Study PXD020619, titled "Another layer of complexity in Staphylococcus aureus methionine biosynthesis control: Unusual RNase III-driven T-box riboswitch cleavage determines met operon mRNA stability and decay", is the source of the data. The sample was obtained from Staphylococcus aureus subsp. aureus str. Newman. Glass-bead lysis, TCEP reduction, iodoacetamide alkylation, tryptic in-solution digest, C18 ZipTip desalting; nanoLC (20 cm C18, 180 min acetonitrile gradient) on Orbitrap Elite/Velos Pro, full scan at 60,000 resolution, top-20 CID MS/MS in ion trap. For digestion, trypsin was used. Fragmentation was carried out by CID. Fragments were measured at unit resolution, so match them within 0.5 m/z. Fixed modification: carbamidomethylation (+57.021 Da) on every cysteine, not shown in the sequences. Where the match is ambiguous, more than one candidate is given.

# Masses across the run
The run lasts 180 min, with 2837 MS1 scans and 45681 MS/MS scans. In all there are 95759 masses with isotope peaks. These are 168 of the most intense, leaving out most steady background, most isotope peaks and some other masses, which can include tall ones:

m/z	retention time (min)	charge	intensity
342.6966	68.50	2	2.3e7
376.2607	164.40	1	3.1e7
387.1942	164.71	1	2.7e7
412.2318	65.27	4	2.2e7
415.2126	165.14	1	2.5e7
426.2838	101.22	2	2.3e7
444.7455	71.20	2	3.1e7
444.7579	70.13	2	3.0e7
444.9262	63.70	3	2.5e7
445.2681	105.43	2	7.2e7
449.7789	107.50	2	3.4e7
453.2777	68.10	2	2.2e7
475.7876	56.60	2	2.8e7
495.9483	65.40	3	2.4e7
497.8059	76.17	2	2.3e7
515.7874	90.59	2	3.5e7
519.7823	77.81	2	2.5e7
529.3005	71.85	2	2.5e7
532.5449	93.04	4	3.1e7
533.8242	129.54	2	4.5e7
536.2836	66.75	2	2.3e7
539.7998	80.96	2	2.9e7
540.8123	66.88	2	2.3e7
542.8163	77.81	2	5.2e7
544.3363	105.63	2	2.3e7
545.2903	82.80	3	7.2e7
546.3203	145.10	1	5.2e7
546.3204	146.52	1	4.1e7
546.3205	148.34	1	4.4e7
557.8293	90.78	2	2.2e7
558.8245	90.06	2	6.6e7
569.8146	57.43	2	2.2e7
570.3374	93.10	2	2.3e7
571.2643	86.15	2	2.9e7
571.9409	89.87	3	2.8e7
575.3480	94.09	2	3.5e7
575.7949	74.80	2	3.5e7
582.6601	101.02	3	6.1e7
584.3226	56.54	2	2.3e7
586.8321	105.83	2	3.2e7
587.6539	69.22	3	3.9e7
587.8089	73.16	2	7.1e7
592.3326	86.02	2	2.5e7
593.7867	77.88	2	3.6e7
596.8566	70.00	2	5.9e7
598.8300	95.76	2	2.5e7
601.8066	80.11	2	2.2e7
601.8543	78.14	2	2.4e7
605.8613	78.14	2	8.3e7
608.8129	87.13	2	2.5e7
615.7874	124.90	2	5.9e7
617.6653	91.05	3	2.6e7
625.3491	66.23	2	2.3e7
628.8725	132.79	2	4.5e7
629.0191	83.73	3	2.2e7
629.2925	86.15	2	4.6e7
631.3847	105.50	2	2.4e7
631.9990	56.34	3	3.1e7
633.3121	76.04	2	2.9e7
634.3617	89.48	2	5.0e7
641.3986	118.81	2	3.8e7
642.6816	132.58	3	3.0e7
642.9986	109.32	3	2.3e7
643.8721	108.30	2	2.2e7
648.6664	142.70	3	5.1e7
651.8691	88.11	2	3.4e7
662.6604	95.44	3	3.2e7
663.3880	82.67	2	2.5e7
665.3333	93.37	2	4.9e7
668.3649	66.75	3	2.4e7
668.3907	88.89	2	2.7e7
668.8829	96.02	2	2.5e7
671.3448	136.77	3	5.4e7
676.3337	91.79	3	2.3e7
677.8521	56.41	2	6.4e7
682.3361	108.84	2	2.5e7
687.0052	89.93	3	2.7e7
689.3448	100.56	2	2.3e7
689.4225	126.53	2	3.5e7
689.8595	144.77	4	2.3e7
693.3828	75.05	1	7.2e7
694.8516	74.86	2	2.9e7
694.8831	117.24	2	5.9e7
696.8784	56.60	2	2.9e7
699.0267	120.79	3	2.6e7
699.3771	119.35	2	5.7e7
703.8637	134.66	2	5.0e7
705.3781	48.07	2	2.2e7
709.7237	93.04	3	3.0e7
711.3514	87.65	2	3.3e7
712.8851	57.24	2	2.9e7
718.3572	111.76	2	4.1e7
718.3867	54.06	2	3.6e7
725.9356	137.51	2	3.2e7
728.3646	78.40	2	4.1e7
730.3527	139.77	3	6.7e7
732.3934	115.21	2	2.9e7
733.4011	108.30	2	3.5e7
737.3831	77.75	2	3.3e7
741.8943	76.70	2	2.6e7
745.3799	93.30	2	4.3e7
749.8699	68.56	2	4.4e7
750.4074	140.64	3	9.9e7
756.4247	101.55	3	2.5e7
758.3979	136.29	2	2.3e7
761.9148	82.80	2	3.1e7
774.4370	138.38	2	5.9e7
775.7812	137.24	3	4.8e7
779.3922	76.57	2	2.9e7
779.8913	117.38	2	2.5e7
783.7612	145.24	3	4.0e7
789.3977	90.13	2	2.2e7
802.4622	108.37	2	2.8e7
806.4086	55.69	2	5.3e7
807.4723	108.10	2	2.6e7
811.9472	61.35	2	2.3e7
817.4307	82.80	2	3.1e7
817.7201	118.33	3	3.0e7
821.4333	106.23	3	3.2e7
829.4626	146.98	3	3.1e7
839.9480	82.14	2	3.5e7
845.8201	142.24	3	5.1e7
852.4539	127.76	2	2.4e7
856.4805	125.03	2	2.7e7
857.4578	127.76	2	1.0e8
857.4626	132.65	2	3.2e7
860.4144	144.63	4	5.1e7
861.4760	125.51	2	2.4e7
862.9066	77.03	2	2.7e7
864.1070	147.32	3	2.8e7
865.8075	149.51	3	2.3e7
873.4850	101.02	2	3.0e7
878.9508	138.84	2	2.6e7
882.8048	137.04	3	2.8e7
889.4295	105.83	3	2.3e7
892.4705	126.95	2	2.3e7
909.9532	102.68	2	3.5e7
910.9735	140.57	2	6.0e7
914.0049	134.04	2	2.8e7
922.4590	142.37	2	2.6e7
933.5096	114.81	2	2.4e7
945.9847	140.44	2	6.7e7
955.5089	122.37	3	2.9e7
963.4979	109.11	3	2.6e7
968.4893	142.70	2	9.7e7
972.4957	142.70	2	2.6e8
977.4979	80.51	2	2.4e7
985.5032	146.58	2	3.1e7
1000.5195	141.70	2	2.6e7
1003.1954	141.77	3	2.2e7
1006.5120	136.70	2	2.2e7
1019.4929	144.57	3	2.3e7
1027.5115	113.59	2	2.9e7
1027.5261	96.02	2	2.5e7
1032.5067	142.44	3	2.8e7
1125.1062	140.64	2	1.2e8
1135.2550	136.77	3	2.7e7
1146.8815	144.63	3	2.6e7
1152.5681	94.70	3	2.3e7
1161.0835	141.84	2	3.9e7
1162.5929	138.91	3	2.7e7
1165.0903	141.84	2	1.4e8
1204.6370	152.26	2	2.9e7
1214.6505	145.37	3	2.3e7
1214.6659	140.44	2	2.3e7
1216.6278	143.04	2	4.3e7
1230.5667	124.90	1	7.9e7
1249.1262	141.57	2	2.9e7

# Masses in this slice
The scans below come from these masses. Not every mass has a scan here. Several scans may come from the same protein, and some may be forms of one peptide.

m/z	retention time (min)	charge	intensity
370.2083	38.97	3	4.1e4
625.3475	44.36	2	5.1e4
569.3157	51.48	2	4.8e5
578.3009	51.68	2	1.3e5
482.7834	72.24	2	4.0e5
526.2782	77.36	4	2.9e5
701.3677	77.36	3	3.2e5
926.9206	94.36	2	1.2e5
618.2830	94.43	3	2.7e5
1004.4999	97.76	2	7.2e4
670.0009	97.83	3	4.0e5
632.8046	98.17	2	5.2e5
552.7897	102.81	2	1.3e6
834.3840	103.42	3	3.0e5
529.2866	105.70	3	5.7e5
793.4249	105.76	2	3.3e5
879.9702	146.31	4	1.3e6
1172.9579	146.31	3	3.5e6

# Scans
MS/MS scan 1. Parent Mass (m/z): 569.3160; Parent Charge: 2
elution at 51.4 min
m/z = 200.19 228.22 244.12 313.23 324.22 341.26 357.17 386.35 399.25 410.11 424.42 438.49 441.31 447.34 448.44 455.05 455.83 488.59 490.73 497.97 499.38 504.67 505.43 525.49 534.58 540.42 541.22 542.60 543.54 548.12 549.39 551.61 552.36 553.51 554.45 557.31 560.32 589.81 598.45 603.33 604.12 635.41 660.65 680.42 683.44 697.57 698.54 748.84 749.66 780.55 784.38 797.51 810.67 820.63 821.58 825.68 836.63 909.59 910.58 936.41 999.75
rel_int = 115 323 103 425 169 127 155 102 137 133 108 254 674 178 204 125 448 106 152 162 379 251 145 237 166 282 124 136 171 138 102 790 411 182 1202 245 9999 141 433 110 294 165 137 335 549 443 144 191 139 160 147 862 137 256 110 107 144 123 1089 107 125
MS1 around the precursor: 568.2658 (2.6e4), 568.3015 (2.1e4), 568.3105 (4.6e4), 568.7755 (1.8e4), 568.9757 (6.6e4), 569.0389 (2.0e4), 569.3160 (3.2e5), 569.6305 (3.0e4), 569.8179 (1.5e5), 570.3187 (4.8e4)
Fragment assignments:
228.22 b(2)
313.23 y(2)
441.31 y(3)
455.83 y(7)²⁺
554.45 y(4)
560.32 parent-H2O²⁺
680.42 b(6)-NH3
683.44 y(5)
697.57 b(6)
698.54 b(6) M+1
797.51 y(6)
910.58 y(7)
Match: QVLNELQQR[+10.0083], confident, 99%
Source protein: Uncharacterized protein (NWMN_0842, A0A0H3K7S4)

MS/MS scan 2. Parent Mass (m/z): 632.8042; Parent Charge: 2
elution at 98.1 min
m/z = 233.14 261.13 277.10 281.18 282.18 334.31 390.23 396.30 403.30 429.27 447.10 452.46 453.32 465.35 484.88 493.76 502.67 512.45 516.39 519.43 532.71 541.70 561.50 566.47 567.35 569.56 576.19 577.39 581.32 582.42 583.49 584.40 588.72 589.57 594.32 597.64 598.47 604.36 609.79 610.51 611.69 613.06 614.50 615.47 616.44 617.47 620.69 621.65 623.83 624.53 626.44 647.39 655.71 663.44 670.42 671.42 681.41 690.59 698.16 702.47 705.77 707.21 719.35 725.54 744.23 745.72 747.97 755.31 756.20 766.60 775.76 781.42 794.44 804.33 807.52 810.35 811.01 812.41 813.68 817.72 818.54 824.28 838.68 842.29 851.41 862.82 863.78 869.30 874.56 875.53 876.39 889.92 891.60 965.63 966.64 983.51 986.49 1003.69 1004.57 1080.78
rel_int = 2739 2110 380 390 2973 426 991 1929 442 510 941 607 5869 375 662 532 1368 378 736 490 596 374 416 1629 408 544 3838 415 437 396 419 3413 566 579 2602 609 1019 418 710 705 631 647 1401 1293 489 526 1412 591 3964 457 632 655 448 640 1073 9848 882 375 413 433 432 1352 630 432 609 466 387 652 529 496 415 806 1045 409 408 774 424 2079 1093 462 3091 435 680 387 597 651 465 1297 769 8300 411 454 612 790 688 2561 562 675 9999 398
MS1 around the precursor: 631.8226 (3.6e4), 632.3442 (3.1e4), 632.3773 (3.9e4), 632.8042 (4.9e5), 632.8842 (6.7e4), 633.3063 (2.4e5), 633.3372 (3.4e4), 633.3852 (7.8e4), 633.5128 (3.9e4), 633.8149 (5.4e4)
Fragment assignments:
233.14 a(2)
261.13 b(2)
282.18 y(2)
390.23 b(3)
396.30 y(3)
447.10 b(4)
453.32 y(4)
502.67 y(9)²⁺
584.40 y(5)
594.32 b(5)
623.83 parent-H2O²⁺
663.44 b(6)-H2O
671.42 y(6)
681.41 b(6)
794.44 b(7)-H2O
812.41 b(7)
818.54 y(7)
851.41 b(8)-H2O
869.30 b(8)
875.53 y(8)
876.39 y(8) M+1
983.51 b(9)
986.49 y(9)-H2O
1004.57 y(9)
Match: LFEGFSMGNPR[+10.0083], confident, 99%
Source protein: Uncharacterized protein (NWMN_0842, A0A0H3K7S4)

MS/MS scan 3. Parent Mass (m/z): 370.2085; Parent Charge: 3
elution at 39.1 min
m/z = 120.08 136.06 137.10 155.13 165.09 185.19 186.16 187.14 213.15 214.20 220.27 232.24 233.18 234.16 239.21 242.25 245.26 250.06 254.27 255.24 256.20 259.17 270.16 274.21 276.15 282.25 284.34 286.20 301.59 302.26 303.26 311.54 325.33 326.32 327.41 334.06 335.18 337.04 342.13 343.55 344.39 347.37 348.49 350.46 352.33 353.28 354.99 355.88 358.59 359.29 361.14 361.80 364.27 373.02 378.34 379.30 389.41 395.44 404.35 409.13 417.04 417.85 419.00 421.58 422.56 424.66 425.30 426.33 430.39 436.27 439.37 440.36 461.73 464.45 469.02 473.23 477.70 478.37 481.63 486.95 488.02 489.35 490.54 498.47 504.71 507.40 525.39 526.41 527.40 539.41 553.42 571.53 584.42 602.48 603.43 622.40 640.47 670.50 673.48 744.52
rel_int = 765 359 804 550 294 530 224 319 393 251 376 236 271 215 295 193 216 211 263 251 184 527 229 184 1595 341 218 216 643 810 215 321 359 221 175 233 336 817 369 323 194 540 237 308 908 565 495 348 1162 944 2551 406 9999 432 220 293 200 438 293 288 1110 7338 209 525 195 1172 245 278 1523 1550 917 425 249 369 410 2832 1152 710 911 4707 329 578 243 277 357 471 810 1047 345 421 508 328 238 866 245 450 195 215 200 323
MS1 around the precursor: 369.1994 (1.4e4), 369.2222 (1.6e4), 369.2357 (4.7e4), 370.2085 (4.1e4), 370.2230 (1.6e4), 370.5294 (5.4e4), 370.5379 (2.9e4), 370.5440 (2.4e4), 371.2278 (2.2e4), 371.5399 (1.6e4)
Fragment assignments:
120.08 F immonium
136.06 Y immonium
137.10 y(1)-H2O
155.13 y(1)
302.26 y(2)
364.27 parent-H2O³⁺
430.39 y(7)²⁺
436.27 b(4)
439.37 y(3)
477.70 b(8)²⁺ or y(8)-H2O²⁺
486.95 y(8)²⁺
507.40 b(5)
602.48 y(4)
603.43 y(4) M+1
670.50 b(6)
673.48 y(5)
744.52 y(6)
Match: K[+8.0142]LDAAYHFK[+8.0142], confident, 99%
Source protein: Uncharacterized protein (NWMN_0984, A0A0H3KFR4)

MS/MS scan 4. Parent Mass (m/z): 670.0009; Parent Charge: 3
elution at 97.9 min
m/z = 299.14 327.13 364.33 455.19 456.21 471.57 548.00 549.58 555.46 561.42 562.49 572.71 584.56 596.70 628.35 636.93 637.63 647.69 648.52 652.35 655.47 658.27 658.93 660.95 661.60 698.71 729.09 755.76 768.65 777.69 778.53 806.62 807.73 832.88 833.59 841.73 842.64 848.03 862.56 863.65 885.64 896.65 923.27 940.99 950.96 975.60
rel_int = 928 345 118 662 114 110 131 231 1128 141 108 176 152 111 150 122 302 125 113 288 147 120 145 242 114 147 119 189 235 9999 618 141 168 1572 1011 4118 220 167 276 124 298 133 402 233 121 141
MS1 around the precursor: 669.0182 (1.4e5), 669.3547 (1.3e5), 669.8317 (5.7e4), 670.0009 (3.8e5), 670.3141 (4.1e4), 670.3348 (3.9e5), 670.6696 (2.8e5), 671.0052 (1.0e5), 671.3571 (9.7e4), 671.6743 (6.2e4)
Fragment assignments:
299.14 a(2)
327.13 b(2)
455.19 b(3)
456.21 b(3) M+1
555.46 y(14)-H2O³⁺
777.69 y(13)²⁺
832.88 y(14)-H2O²⁺ or y(14)-NH3²⁺
841.73 y(14)²⁺
923.27 y(15)²⁺
Match: YYQPLAQTFQMPTHFK[+8.0142], confident, 99%
Source protein: Uncharacterized protein (NWMN_0984, A0A0H3KFR4)

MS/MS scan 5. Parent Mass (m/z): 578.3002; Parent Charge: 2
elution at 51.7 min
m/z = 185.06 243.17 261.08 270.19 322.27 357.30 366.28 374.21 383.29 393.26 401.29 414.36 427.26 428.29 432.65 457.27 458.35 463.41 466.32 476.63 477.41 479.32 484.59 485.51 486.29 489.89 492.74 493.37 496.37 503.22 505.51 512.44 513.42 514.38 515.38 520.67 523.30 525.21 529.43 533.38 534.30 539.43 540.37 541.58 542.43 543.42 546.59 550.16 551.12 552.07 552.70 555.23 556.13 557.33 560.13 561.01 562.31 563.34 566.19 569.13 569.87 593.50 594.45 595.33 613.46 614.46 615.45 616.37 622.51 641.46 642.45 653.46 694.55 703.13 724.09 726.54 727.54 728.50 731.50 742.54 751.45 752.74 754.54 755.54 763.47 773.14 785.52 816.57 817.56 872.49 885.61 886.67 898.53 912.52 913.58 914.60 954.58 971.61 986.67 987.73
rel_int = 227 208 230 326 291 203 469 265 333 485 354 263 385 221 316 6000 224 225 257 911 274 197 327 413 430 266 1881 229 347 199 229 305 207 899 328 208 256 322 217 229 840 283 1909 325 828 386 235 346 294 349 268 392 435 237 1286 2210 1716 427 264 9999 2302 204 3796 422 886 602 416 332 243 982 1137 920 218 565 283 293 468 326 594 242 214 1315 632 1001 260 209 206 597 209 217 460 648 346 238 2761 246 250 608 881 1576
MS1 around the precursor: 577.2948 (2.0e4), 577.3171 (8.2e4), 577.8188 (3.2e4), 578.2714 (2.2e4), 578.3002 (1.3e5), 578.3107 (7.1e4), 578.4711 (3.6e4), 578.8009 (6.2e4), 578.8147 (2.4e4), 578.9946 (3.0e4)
Fragment assignments:
185.06 y(1)
243.17 b(3)
393.26 y(3)
457.27 y(7)²⁺
492.74 y(8)²⁺
503.22 b(5)
540.37 y(4)
569.13 parent-H2O²⁺
653.46 y(5)
763.47 b(7)
913.58 y(7)
914.60 y(7) M+1
954.58 b(9)-NH3
971.61 b(9)
Match: GNAPYIFAHR[+10.0083], confident, 99%
Source protein: Uncharacterized protein (NWMN_0984, A0A0H3KFR4)

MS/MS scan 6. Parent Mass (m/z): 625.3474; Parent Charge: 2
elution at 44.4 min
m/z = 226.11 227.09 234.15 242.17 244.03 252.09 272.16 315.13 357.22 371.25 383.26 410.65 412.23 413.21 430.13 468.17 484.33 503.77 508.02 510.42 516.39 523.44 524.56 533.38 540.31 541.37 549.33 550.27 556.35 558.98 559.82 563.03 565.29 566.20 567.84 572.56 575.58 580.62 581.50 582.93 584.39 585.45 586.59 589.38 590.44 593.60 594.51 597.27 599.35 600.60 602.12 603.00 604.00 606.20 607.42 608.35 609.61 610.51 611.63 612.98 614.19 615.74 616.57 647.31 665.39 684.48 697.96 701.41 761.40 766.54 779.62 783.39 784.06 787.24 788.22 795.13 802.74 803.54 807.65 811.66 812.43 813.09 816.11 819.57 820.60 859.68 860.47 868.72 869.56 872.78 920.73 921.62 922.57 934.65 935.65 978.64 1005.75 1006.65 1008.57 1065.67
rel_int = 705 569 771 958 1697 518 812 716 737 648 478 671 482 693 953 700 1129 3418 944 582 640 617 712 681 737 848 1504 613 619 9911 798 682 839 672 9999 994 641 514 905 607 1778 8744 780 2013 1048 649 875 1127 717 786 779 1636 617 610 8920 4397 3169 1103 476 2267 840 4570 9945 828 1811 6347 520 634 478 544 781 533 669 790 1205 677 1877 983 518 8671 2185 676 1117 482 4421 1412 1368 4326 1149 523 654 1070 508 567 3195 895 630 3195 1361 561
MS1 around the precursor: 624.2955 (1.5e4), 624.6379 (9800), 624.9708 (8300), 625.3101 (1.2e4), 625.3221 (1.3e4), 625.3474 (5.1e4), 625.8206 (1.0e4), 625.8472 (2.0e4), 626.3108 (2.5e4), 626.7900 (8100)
Fragment assignments:
226.11 b(2)-H2O
244.03 b(2)
272.16 y(2)
315.13 b(3)
371.25 y(3)
412.23 b(4)-H2O
413.21 b(4)-NH3
430.13 b(4)
484.33 y(4)
503.77 y(9)²⁺
549.33 b(5)-NH3
550.27 b(5)-NH3 M+1
567.84 y(10)²⁺
585.45 y(5)
586.59 y(5) M+1
616.57 parent-H2O²⁺
647.31 b(6)-H2O
665.39 b(6)
684.48 y(6)
766.54 b(7)
820.60 y(7)
935.65 y(8)
978.64 b(9)
1006.65 y(9)
1065.67 b(10)
Match: DQADK[+8.0142]VTLVSR[+10.0083], confident, 99%
Source protein: Ornithine aminotransferase 2 (rocD2, P60297)

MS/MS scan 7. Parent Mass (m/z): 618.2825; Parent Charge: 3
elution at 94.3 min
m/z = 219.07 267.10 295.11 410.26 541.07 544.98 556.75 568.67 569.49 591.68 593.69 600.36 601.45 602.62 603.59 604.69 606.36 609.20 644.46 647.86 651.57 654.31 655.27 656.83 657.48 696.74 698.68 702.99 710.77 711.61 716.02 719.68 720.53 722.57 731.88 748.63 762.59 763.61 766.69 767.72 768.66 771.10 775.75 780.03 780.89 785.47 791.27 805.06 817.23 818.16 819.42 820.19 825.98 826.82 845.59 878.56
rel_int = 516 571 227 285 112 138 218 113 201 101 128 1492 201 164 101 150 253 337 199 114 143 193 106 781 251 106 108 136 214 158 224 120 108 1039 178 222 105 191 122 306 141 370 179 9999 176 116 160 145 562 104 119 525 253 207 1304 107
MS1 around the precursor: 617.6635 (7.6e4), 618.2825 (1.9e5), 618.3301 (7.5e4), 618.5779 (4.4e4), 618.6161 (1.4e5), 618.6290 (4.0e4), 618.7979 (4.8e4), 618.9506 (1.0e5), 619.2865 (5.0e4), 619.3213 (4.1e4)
Fragment assignments:
267.10 a(2)
295.11 b(2)
410.26 b(3)
556.75 y(10)²⁺
600.36 y(11)²⁺
656.83 y(12)²⁺
722.57 y(13)²⁺
780.03 y(14)²⁺
825.98 b(15)-H2O²⁺
845.59 y(15)²⁺
Match: YMDMLSAYSAVNQGHR[+10.0083], confident, 99%
Source protein: Ornithine aminotransferase 2 (rocD2, P60297)

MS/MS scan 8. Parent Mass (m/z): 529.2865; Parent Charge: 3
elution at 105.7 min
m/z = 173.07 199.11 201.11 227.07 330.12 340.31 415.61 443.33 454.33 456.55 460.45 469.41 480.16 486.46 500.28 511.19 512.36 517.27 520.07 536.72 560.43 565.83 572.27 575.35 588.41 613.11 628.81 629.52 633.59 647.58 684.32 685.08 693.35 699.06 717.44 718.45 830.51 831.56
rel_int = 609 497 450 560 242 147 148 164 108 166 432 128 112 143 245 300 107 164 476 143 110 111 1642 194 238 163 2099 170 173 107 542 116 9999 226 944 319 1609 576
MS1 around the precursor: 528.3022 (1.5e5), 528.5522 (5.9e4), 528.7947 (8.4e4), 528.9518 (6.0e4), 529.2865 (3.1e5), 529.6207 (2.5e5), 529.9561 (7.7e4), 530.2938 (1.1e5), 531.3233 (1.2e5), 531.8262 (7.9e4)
Fragment assignments:
173.07 a(2)
201.11 b(2)
330.12 b(3)
500.28 b(5)
572.27 y(9)²⁺
628.81 y(10)²⁺
684.32 y(11)-H2O²⁺
693.35 y(11)²⁺
Match: SLELGDYFK[+8.0142]EQLK[+8.0142], confident, 99%
Source protein: Ornithine aminotransferase 2 (rocD2, P60297)

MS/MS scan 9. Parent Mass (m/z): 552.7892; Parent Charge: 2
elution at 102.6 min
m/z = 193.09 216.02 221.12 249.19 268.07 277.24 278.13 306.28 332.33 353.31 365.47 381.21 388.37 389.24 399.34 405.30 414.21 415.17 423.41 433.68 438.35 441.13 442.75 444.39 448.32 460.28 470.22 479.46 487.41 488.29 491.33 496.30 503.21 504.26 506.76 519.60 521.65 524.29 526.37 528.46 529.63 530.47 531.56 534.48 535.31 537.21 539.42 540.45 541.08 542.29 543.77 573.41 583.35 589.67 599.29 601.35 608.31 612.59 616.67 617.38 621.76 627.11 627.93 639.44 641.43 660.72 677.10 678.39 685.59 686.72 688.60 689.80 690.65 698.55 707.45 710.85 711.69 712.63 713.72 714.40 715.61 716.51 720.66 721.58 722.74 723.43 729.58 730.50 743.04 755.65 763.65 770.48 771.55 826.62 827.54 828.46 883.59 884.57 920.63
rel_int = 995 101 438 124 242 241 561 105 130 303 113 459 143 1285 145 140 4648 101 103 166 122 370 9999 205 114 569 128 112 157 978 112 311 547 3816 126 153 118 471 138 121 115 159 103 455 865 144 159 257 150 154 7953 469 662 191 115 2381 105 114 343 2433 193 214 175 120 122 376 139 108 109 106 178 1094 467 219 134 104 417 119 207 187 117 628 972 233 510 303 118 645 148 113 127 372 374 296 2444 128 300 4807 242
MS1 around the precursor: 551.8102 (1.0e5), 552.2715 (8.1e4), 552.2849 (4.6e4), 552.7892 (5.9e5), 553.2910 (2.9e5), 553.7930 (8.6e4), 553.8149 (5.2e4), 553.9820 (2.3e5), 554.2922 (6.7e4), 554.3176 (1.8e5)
Fragment assignments:
193.09 a(2)
221.12 b(2)
278.13 b(3)
389.24 y(3)
414.21 y(7)²⁺
442.75 y(8)²⁺
460.28 a(5)
488.29 b(5)
504.26 y(4)
524.29 y(9)²⁺
543.77 parent-H2O²⁺
573.41 a(6)
583.35 b(6)-H2O
601.35 b(6)
617.38 y(5)
716.51 b(7)
730.50 y(6)
827.54 y(7)
828.46 y(7) M+1
884.57 y(8)
920.63 b(9)
Match: GYGPLLDGFR[+10.0083], confident, 99%
Source protein: Ornithine aminotransferase 2 (rocD2, P60297)

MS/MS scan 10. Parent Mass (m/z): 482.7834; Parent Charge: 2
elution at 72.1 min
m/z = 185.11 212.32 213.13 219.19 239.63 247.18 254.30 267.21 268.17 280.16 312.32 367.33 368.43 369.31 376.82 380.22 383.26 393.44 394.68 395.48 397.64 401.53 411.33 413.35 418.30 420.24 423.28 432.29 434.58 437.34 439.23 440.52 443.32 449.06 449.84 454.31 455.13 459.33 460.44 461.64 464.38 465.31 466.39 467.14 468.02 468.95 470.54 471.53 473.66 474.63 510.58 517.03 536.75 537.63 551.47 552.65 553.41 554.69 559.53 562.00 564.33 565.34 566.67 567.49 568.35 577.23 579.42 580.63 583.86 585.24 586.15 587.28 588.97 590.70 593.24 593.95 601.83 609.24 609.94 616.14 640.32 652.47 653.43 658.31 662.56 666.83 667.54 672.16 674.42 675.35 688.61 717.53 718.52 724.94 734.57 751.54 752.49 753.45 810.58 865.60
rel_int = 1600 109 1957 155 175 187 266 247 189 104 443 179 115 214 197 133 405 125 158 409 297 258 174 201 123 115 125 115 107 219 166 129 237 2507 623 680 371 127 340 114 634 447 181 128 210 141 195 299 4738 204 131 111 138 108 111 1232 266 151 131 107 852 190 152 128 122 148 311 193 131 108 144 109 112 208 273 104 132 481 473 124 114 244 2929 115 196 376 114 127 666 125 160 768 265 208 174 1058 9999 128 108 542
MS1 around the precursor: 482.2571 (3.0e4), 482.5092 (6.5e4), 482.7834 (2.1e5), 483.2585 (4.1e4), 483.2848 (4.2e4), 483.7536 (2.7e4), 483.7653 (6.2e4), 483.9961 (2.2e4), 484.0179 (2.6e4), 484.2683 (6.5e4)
Fragment assignments:
185.11 a(2)
213.13 b(2)
312.32 b(3)
413.35 b(4)
465.31 y(3)
466.39 y(3) M+1
473.66 parent-H2O²⁺
653.43 y(5)
752.49 y(6)
753.45 y(6) M+1
865.60 y(7)
Match: VLVTSFYK[+8.0142], confident, 99%
Source protein: Uncharacterized protein (NWMN_0984, A0A0H3KFR4)

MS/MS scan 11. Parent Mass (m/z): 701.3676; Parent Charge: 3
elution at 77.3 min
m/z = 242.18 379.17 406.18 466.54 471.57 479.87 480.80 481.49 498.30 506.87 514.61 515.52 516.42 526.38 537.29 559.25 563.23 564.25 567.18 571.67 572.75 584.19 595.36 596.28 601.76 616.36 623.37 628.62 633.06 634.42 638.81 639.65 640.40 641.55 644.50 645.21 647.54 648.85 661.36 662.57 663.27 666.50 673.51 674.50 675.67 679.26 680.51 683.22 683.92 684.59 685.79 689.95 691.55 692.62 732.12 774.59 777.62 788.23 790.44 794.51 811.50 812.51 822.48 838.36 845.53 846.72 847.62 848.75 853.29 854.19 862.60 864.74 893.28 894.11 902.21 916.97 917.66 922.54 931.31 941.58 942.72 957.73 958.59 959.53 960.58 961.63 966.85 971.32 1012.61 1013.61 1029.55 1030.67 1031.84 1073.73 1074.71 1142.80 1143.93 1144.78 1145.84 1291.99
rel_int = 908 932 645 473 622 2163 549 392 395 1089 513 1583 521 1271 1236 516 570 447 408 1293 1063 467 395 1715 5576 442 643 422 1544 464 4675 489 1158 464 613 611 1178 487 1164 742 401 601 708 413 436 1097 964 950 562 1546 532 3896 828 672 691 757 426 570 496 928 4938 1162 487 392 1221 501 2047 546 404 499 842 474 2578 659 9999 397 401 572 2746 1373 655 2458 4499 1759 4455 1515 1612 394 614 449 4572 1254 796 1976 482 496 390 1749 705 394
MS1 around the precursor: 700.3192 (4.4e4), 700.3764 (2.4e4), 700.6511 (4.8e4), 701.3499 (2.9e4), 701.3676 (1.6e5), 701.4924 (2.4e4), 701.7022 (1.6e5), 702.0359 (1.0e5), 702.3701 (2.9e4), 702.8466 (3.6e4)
Fragment assignments:
242.18 y(2)
479.87 y(8)²⁺
515.52 y(9)²⁺
526.38 y(4)
537.29 b(10)²⁺
601.76 y(16)³⁺
623.37 y(5)-NH3
628.62 y(11)²⁺
640.40 y(5)
641.55 y(5) M+1
647.54 b(6)
680.51 y(6)-NH3
732.12 b(14)²⁺
794.51 y(7)-NH3
811.50 y(7)
812.51 y(7) M+1
847.62 b(8)
848.75 b(8) M+1
862.60 b(16)²⁺
893.28 y(16)-H2O²⁺
902.21 y(16)²⁺
931.31 b(17)²⁺
941.58 y(8)-NH3
957.73 y(17)-H2O²⁺
958.59 y(8)
960.58 b(9)
961.63 b(9) M+1
966.85 y(17)²⁺
1012.61 y(9)-NH3
1013.61 y(9)-NH3 M+1
1029.55 y(9)
1030.67 y(9) M+1
1073.73 b(10)
1074.71 b(10) M+1
1142.80 y(10)
1143.93 y(10) M+1
1144.78 b(11)
1145.84 b(11) M+1
Match: GIEPNK[+8.0142]AEIIAFNGNFHGR[+10.0083], confident, 99%
Source protein: Ornithine aminotransferase 2 (rocD2, P60297)

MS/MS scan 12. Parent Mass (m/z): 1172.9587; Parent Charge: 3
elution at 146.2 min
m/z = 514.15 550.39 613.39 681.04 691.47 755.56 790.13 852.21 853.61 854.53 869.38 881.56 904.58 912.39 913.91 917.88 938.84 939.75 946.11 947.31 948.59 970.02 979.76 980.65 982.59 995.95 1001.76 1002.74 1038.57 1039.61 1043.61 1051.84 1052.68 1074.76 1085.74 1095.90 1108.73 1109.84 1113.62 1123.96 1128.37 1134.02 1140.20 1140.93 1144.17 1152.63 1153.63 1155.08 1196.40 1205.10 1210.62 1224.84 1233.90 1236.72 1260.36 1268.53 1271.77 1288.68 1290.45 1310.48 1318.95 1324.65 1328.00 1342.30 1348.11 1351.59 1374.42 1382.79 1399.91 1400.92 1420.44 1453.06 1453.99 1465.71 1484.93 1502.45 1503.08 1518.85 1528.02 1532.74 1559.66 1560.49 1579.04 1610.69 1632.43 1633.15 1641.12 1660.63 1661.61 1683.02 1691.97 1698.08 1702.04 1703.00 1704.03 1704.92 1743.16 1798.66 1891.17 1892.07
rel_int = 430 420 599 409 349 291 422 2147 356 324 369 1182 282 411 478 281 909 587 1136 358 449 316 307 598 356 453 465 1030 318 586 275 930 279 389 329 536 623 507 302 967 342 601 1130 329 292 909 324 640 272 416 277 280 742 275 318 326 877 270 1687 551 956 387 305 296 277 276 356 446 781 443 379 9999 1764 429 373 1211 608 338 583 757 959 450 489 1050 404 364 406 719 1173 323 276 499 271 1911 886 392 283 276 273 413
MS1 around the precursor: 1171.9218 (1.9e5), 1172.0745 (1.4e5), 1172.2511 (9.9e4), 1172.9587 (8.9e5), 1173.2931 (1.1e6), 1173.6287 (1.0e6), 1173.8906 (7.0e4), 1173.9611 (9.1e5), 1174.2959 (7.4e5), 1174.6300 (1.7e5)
Fragment assignments:
550.39 y(5)-NH3
869.38 b(7)
881.56 y(8)
938.84 b(17)²⁺
980.65 y(9)
982.59 b(8)
1039.61 b(9)
1108.73 y(10)
1109.84 y(10) M+1
1123.96 b(20)²⁺
1152.63 b(10)
1153.63 b(10) M+1
1271.77 y(11)
1318.95 b(23)²⁺
1351.59 b(12)
1399.91 y(12)
1400.92 y(12) M+1
1465.71 b(13)
1528.02 y(13)
1632.43 b(29)²⁺
1691.97 b(15)
1698.08 y(15)
Match: TCHEILDLGIAQNIIQGLQQYQVSNIIAEVK[+8.0142], confident, 99%
Source protein: Uncharacterized protein (NWMN_0842, A0A0H3K7S4)

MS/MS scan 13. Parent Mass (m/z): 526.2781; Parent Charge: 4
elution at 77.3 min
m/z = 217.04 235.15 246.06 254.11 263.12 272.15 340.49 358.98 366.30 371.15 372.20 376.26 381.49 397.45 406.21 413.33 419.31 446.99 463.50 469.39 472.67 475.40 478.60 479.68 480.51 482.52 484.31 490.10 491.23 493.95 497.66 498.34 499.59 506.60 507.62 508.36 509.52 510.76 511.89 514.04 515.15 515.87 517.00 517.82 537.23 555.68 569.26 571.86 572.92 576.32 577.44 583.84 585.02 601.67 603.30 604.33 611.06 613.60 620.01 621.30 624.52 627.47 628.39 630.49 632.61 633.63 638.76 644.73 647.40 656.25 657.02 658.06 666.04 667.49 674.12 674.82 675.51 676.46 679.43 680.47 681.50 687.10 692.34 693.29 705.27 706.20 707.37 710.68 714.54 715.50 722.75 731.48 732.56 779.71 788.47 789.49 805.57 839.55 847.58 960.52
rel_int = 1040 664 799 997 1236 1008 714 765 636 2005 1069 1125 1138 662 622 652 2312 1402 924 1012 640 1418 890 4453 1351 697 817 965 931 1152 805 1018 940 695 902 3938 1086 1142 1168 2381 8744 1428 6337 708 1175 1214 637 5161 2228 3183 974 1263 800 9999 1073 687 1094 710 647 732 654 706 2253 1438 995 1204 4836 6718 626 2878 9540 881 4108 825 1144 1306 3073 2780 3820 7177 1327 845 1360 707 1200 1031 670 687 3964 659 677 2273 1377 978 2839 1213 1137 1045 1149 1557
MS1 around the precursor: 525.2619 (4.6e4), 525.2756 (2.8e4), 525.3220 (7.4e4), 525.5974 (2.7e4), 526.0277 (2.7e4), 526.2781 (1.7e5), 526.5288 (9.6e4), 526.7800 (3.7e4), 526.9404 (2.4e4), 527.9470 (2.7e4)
Same neutral mass as scan 11, at another charge and at about the same time. The peaks in common include scan 11's b(6), b(8), b(9), b(10)²⁺, y(8)²⁺, y(9)²⁺, y(11)²⁺ and y(16)³⁺.
Fragment assignments:
272.15 a(3)
406.21 y(7)²⁺
479.68 y(8)²⁺
508.36 y(4)-H2O
509.52 y(4)-H2O M+1
515.15 y(9)²⁺
537.23 b(10)²⁺
571.86 y(10)²⁺
601.67 y(16)³⁺
628.39 y(11)²⁺
644.73 y(17)³⁺
647.40 b(6)
679.43 y(6)-H2O
847.58 b(8)
960.52 b(9)
Match: GIEPNK[+8.0142]AEIIAFNGNFHGR[+10.0083], confident, 99%
Source protein: Ornithine aminotransferase 2 (rocD2, P60297)

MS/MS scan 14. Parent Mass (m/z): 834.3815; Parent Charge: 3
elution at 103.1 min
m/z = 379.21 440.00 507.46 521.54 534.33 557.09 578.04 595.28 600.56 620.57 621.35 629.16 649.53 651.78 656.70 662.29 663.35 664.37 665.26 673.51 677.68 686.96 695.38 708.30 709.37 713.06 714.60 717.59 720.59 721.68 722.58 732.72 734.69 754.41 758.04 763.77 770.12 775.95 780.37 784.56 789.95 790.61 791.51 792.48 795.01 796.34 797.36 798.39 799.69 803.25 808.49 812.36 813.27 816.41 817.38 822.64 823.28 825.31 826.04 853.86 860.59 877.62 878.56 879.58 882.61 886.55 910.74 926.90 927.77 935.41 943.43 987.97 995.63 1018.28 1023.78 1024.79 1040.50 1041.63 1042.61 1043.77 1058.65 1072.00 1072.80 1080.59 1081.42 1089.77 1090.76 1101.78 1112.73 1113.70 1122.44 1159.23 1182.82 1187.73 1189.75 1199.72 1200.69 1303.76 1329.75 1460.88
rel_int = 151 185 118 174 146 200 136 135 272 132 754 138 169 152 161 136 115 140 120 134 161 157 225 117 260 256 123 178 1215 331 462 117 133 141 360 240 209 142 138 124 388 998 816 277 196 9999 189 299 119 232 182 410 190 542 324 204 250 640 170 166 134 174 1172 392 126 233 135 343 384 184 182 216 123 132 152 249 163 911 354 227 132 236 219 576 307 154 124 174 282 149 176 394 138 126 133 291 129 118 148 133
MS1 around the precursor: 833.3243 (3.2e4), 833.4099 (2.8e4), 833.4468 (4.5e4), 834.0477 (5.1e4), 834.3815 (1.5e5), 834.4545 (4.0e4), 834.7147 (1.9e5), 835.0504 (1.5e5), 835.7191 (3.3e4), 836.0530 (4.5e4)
Fragment assignments:
600.56 y(11)²⁺
621.35 y(5)
695.38 b(12)²⁺
720.59 y(6)
721.68 y(6) M+1
791.51 y(7)
792.48 y(7) M+1
796.34 y(21)³⁺
878.56 y(8)
879.58 y(8) M+1
1041.63 y(9)
1042.61 y(9) M+1
1080.59 y(19)²⁺
1112.73 y(10)
1113.70 y(10) M+1
1159.23 b(21)²⁺
1199.72 y(11)
1200.69 y(11) M+1
Match: DPEGNK[+8.0142]YMDMLSAYSAVNQGHR[+10.0083], confident, 99%
Source protein: Ornithine aminotransferase 2 (rocD2, P60297)

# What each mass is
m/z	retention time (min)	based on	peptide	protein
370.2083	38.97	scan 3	K[+8.0142]LDAAYHFK[+8.0142]	Uncharacterized protein (A0A0H3KFR4)
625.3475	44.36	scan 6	DQADK[+8.0142]VTLVSR[+10.0083]	rocD2
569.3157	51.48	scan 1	QVLNELQQR[+10.0083]	Uncharacterized protein (A0A0H3K7S4)
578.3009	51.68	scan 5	GNAPYIFAHR[+10.0083]	Uncharacterized protein (A0A0H3KFR4)
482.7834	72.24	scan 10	VLVTSFYK[+8.0142]	Uncharacterized protein (A0A0H3KFR4)
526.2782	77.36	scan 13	GIEPNK[+8.0142]AEIIAFNGNFHGR[+10.0083]	rocD2
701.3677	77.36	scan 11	GIEPNK[+8.0142]AEIIAFNGNFHGR[+10.0083]	rocD2
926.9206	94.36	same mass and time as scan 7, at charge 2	YMDMLSAYSAVNQGHR[+10.0083]	rocD2
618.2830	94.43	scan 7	YMDMLSAYSAVNQGHR[+10.0083]	rocD2
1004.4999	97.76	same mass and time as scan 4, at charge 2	YYQPLAQTFQMPTHFK[+8.0142]	Uncharacterized protein (A0A0H3KFR4)
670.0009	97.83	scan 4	YYQPLAQTFQMPTHFK[+8.0142]	Uncharacterized protein (A0A0H3KFR4)
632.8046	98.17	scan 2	LFEGFSMGNPR[+10.0083]	Uncharacterized protein (A0A0H3K7S4)
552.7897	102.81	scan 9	GYGPLLDGFR[+10.0083]	rocD2
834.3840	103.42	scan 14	DPEGNK[+8.0142]YMDMLSAYSAVNQGHR[+10.0083]	rocD2
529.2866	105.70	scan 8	SLELGDYFK[+8.0142]EQLK[+8.0142]	rocD2
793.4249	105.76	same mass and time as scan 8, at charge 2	SLELGDYFK[+8.0142]EQLK[+8.0142]	rocD2
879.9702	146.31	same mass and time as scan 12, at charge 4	TCHEILDLGIAQNIIQGLQQYQVSNIIAEVK[+8.0142]	Uncharacterized protein (A0A0H3K7S4)
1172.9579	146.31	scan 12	TCHEILDLGIAQNIIQGLQQYQVSNIIAEVK[+8.0142]	Uncharacterized protein (A0A0H3K7S4)

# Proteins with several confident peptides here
- Scans 1, 2 and 12: 3 peptides of Uncharacterized protein (NWMN_0842, A0A0H3K7S4). These scans cover residues 27-35, 81-111 and 123-133 of its 274 residues.
- Scans 3, 4, 5 and 10: 4 peptides of Uncharacterized protein (NWMN_0984, A0A0H3KFR4). These scans cover residues 43-52, 117-125, 189-196 and 233-248 of its 308 residues.
- Scans 6, 7, 8, 9, 11, 13 and 14: 6 peptides of Ornithine aminotransferase 2 (rocD2, P60297). These scans cover residues 36-57, 67-77, 126-144, 160-169 and 312-324 of its 396 residues.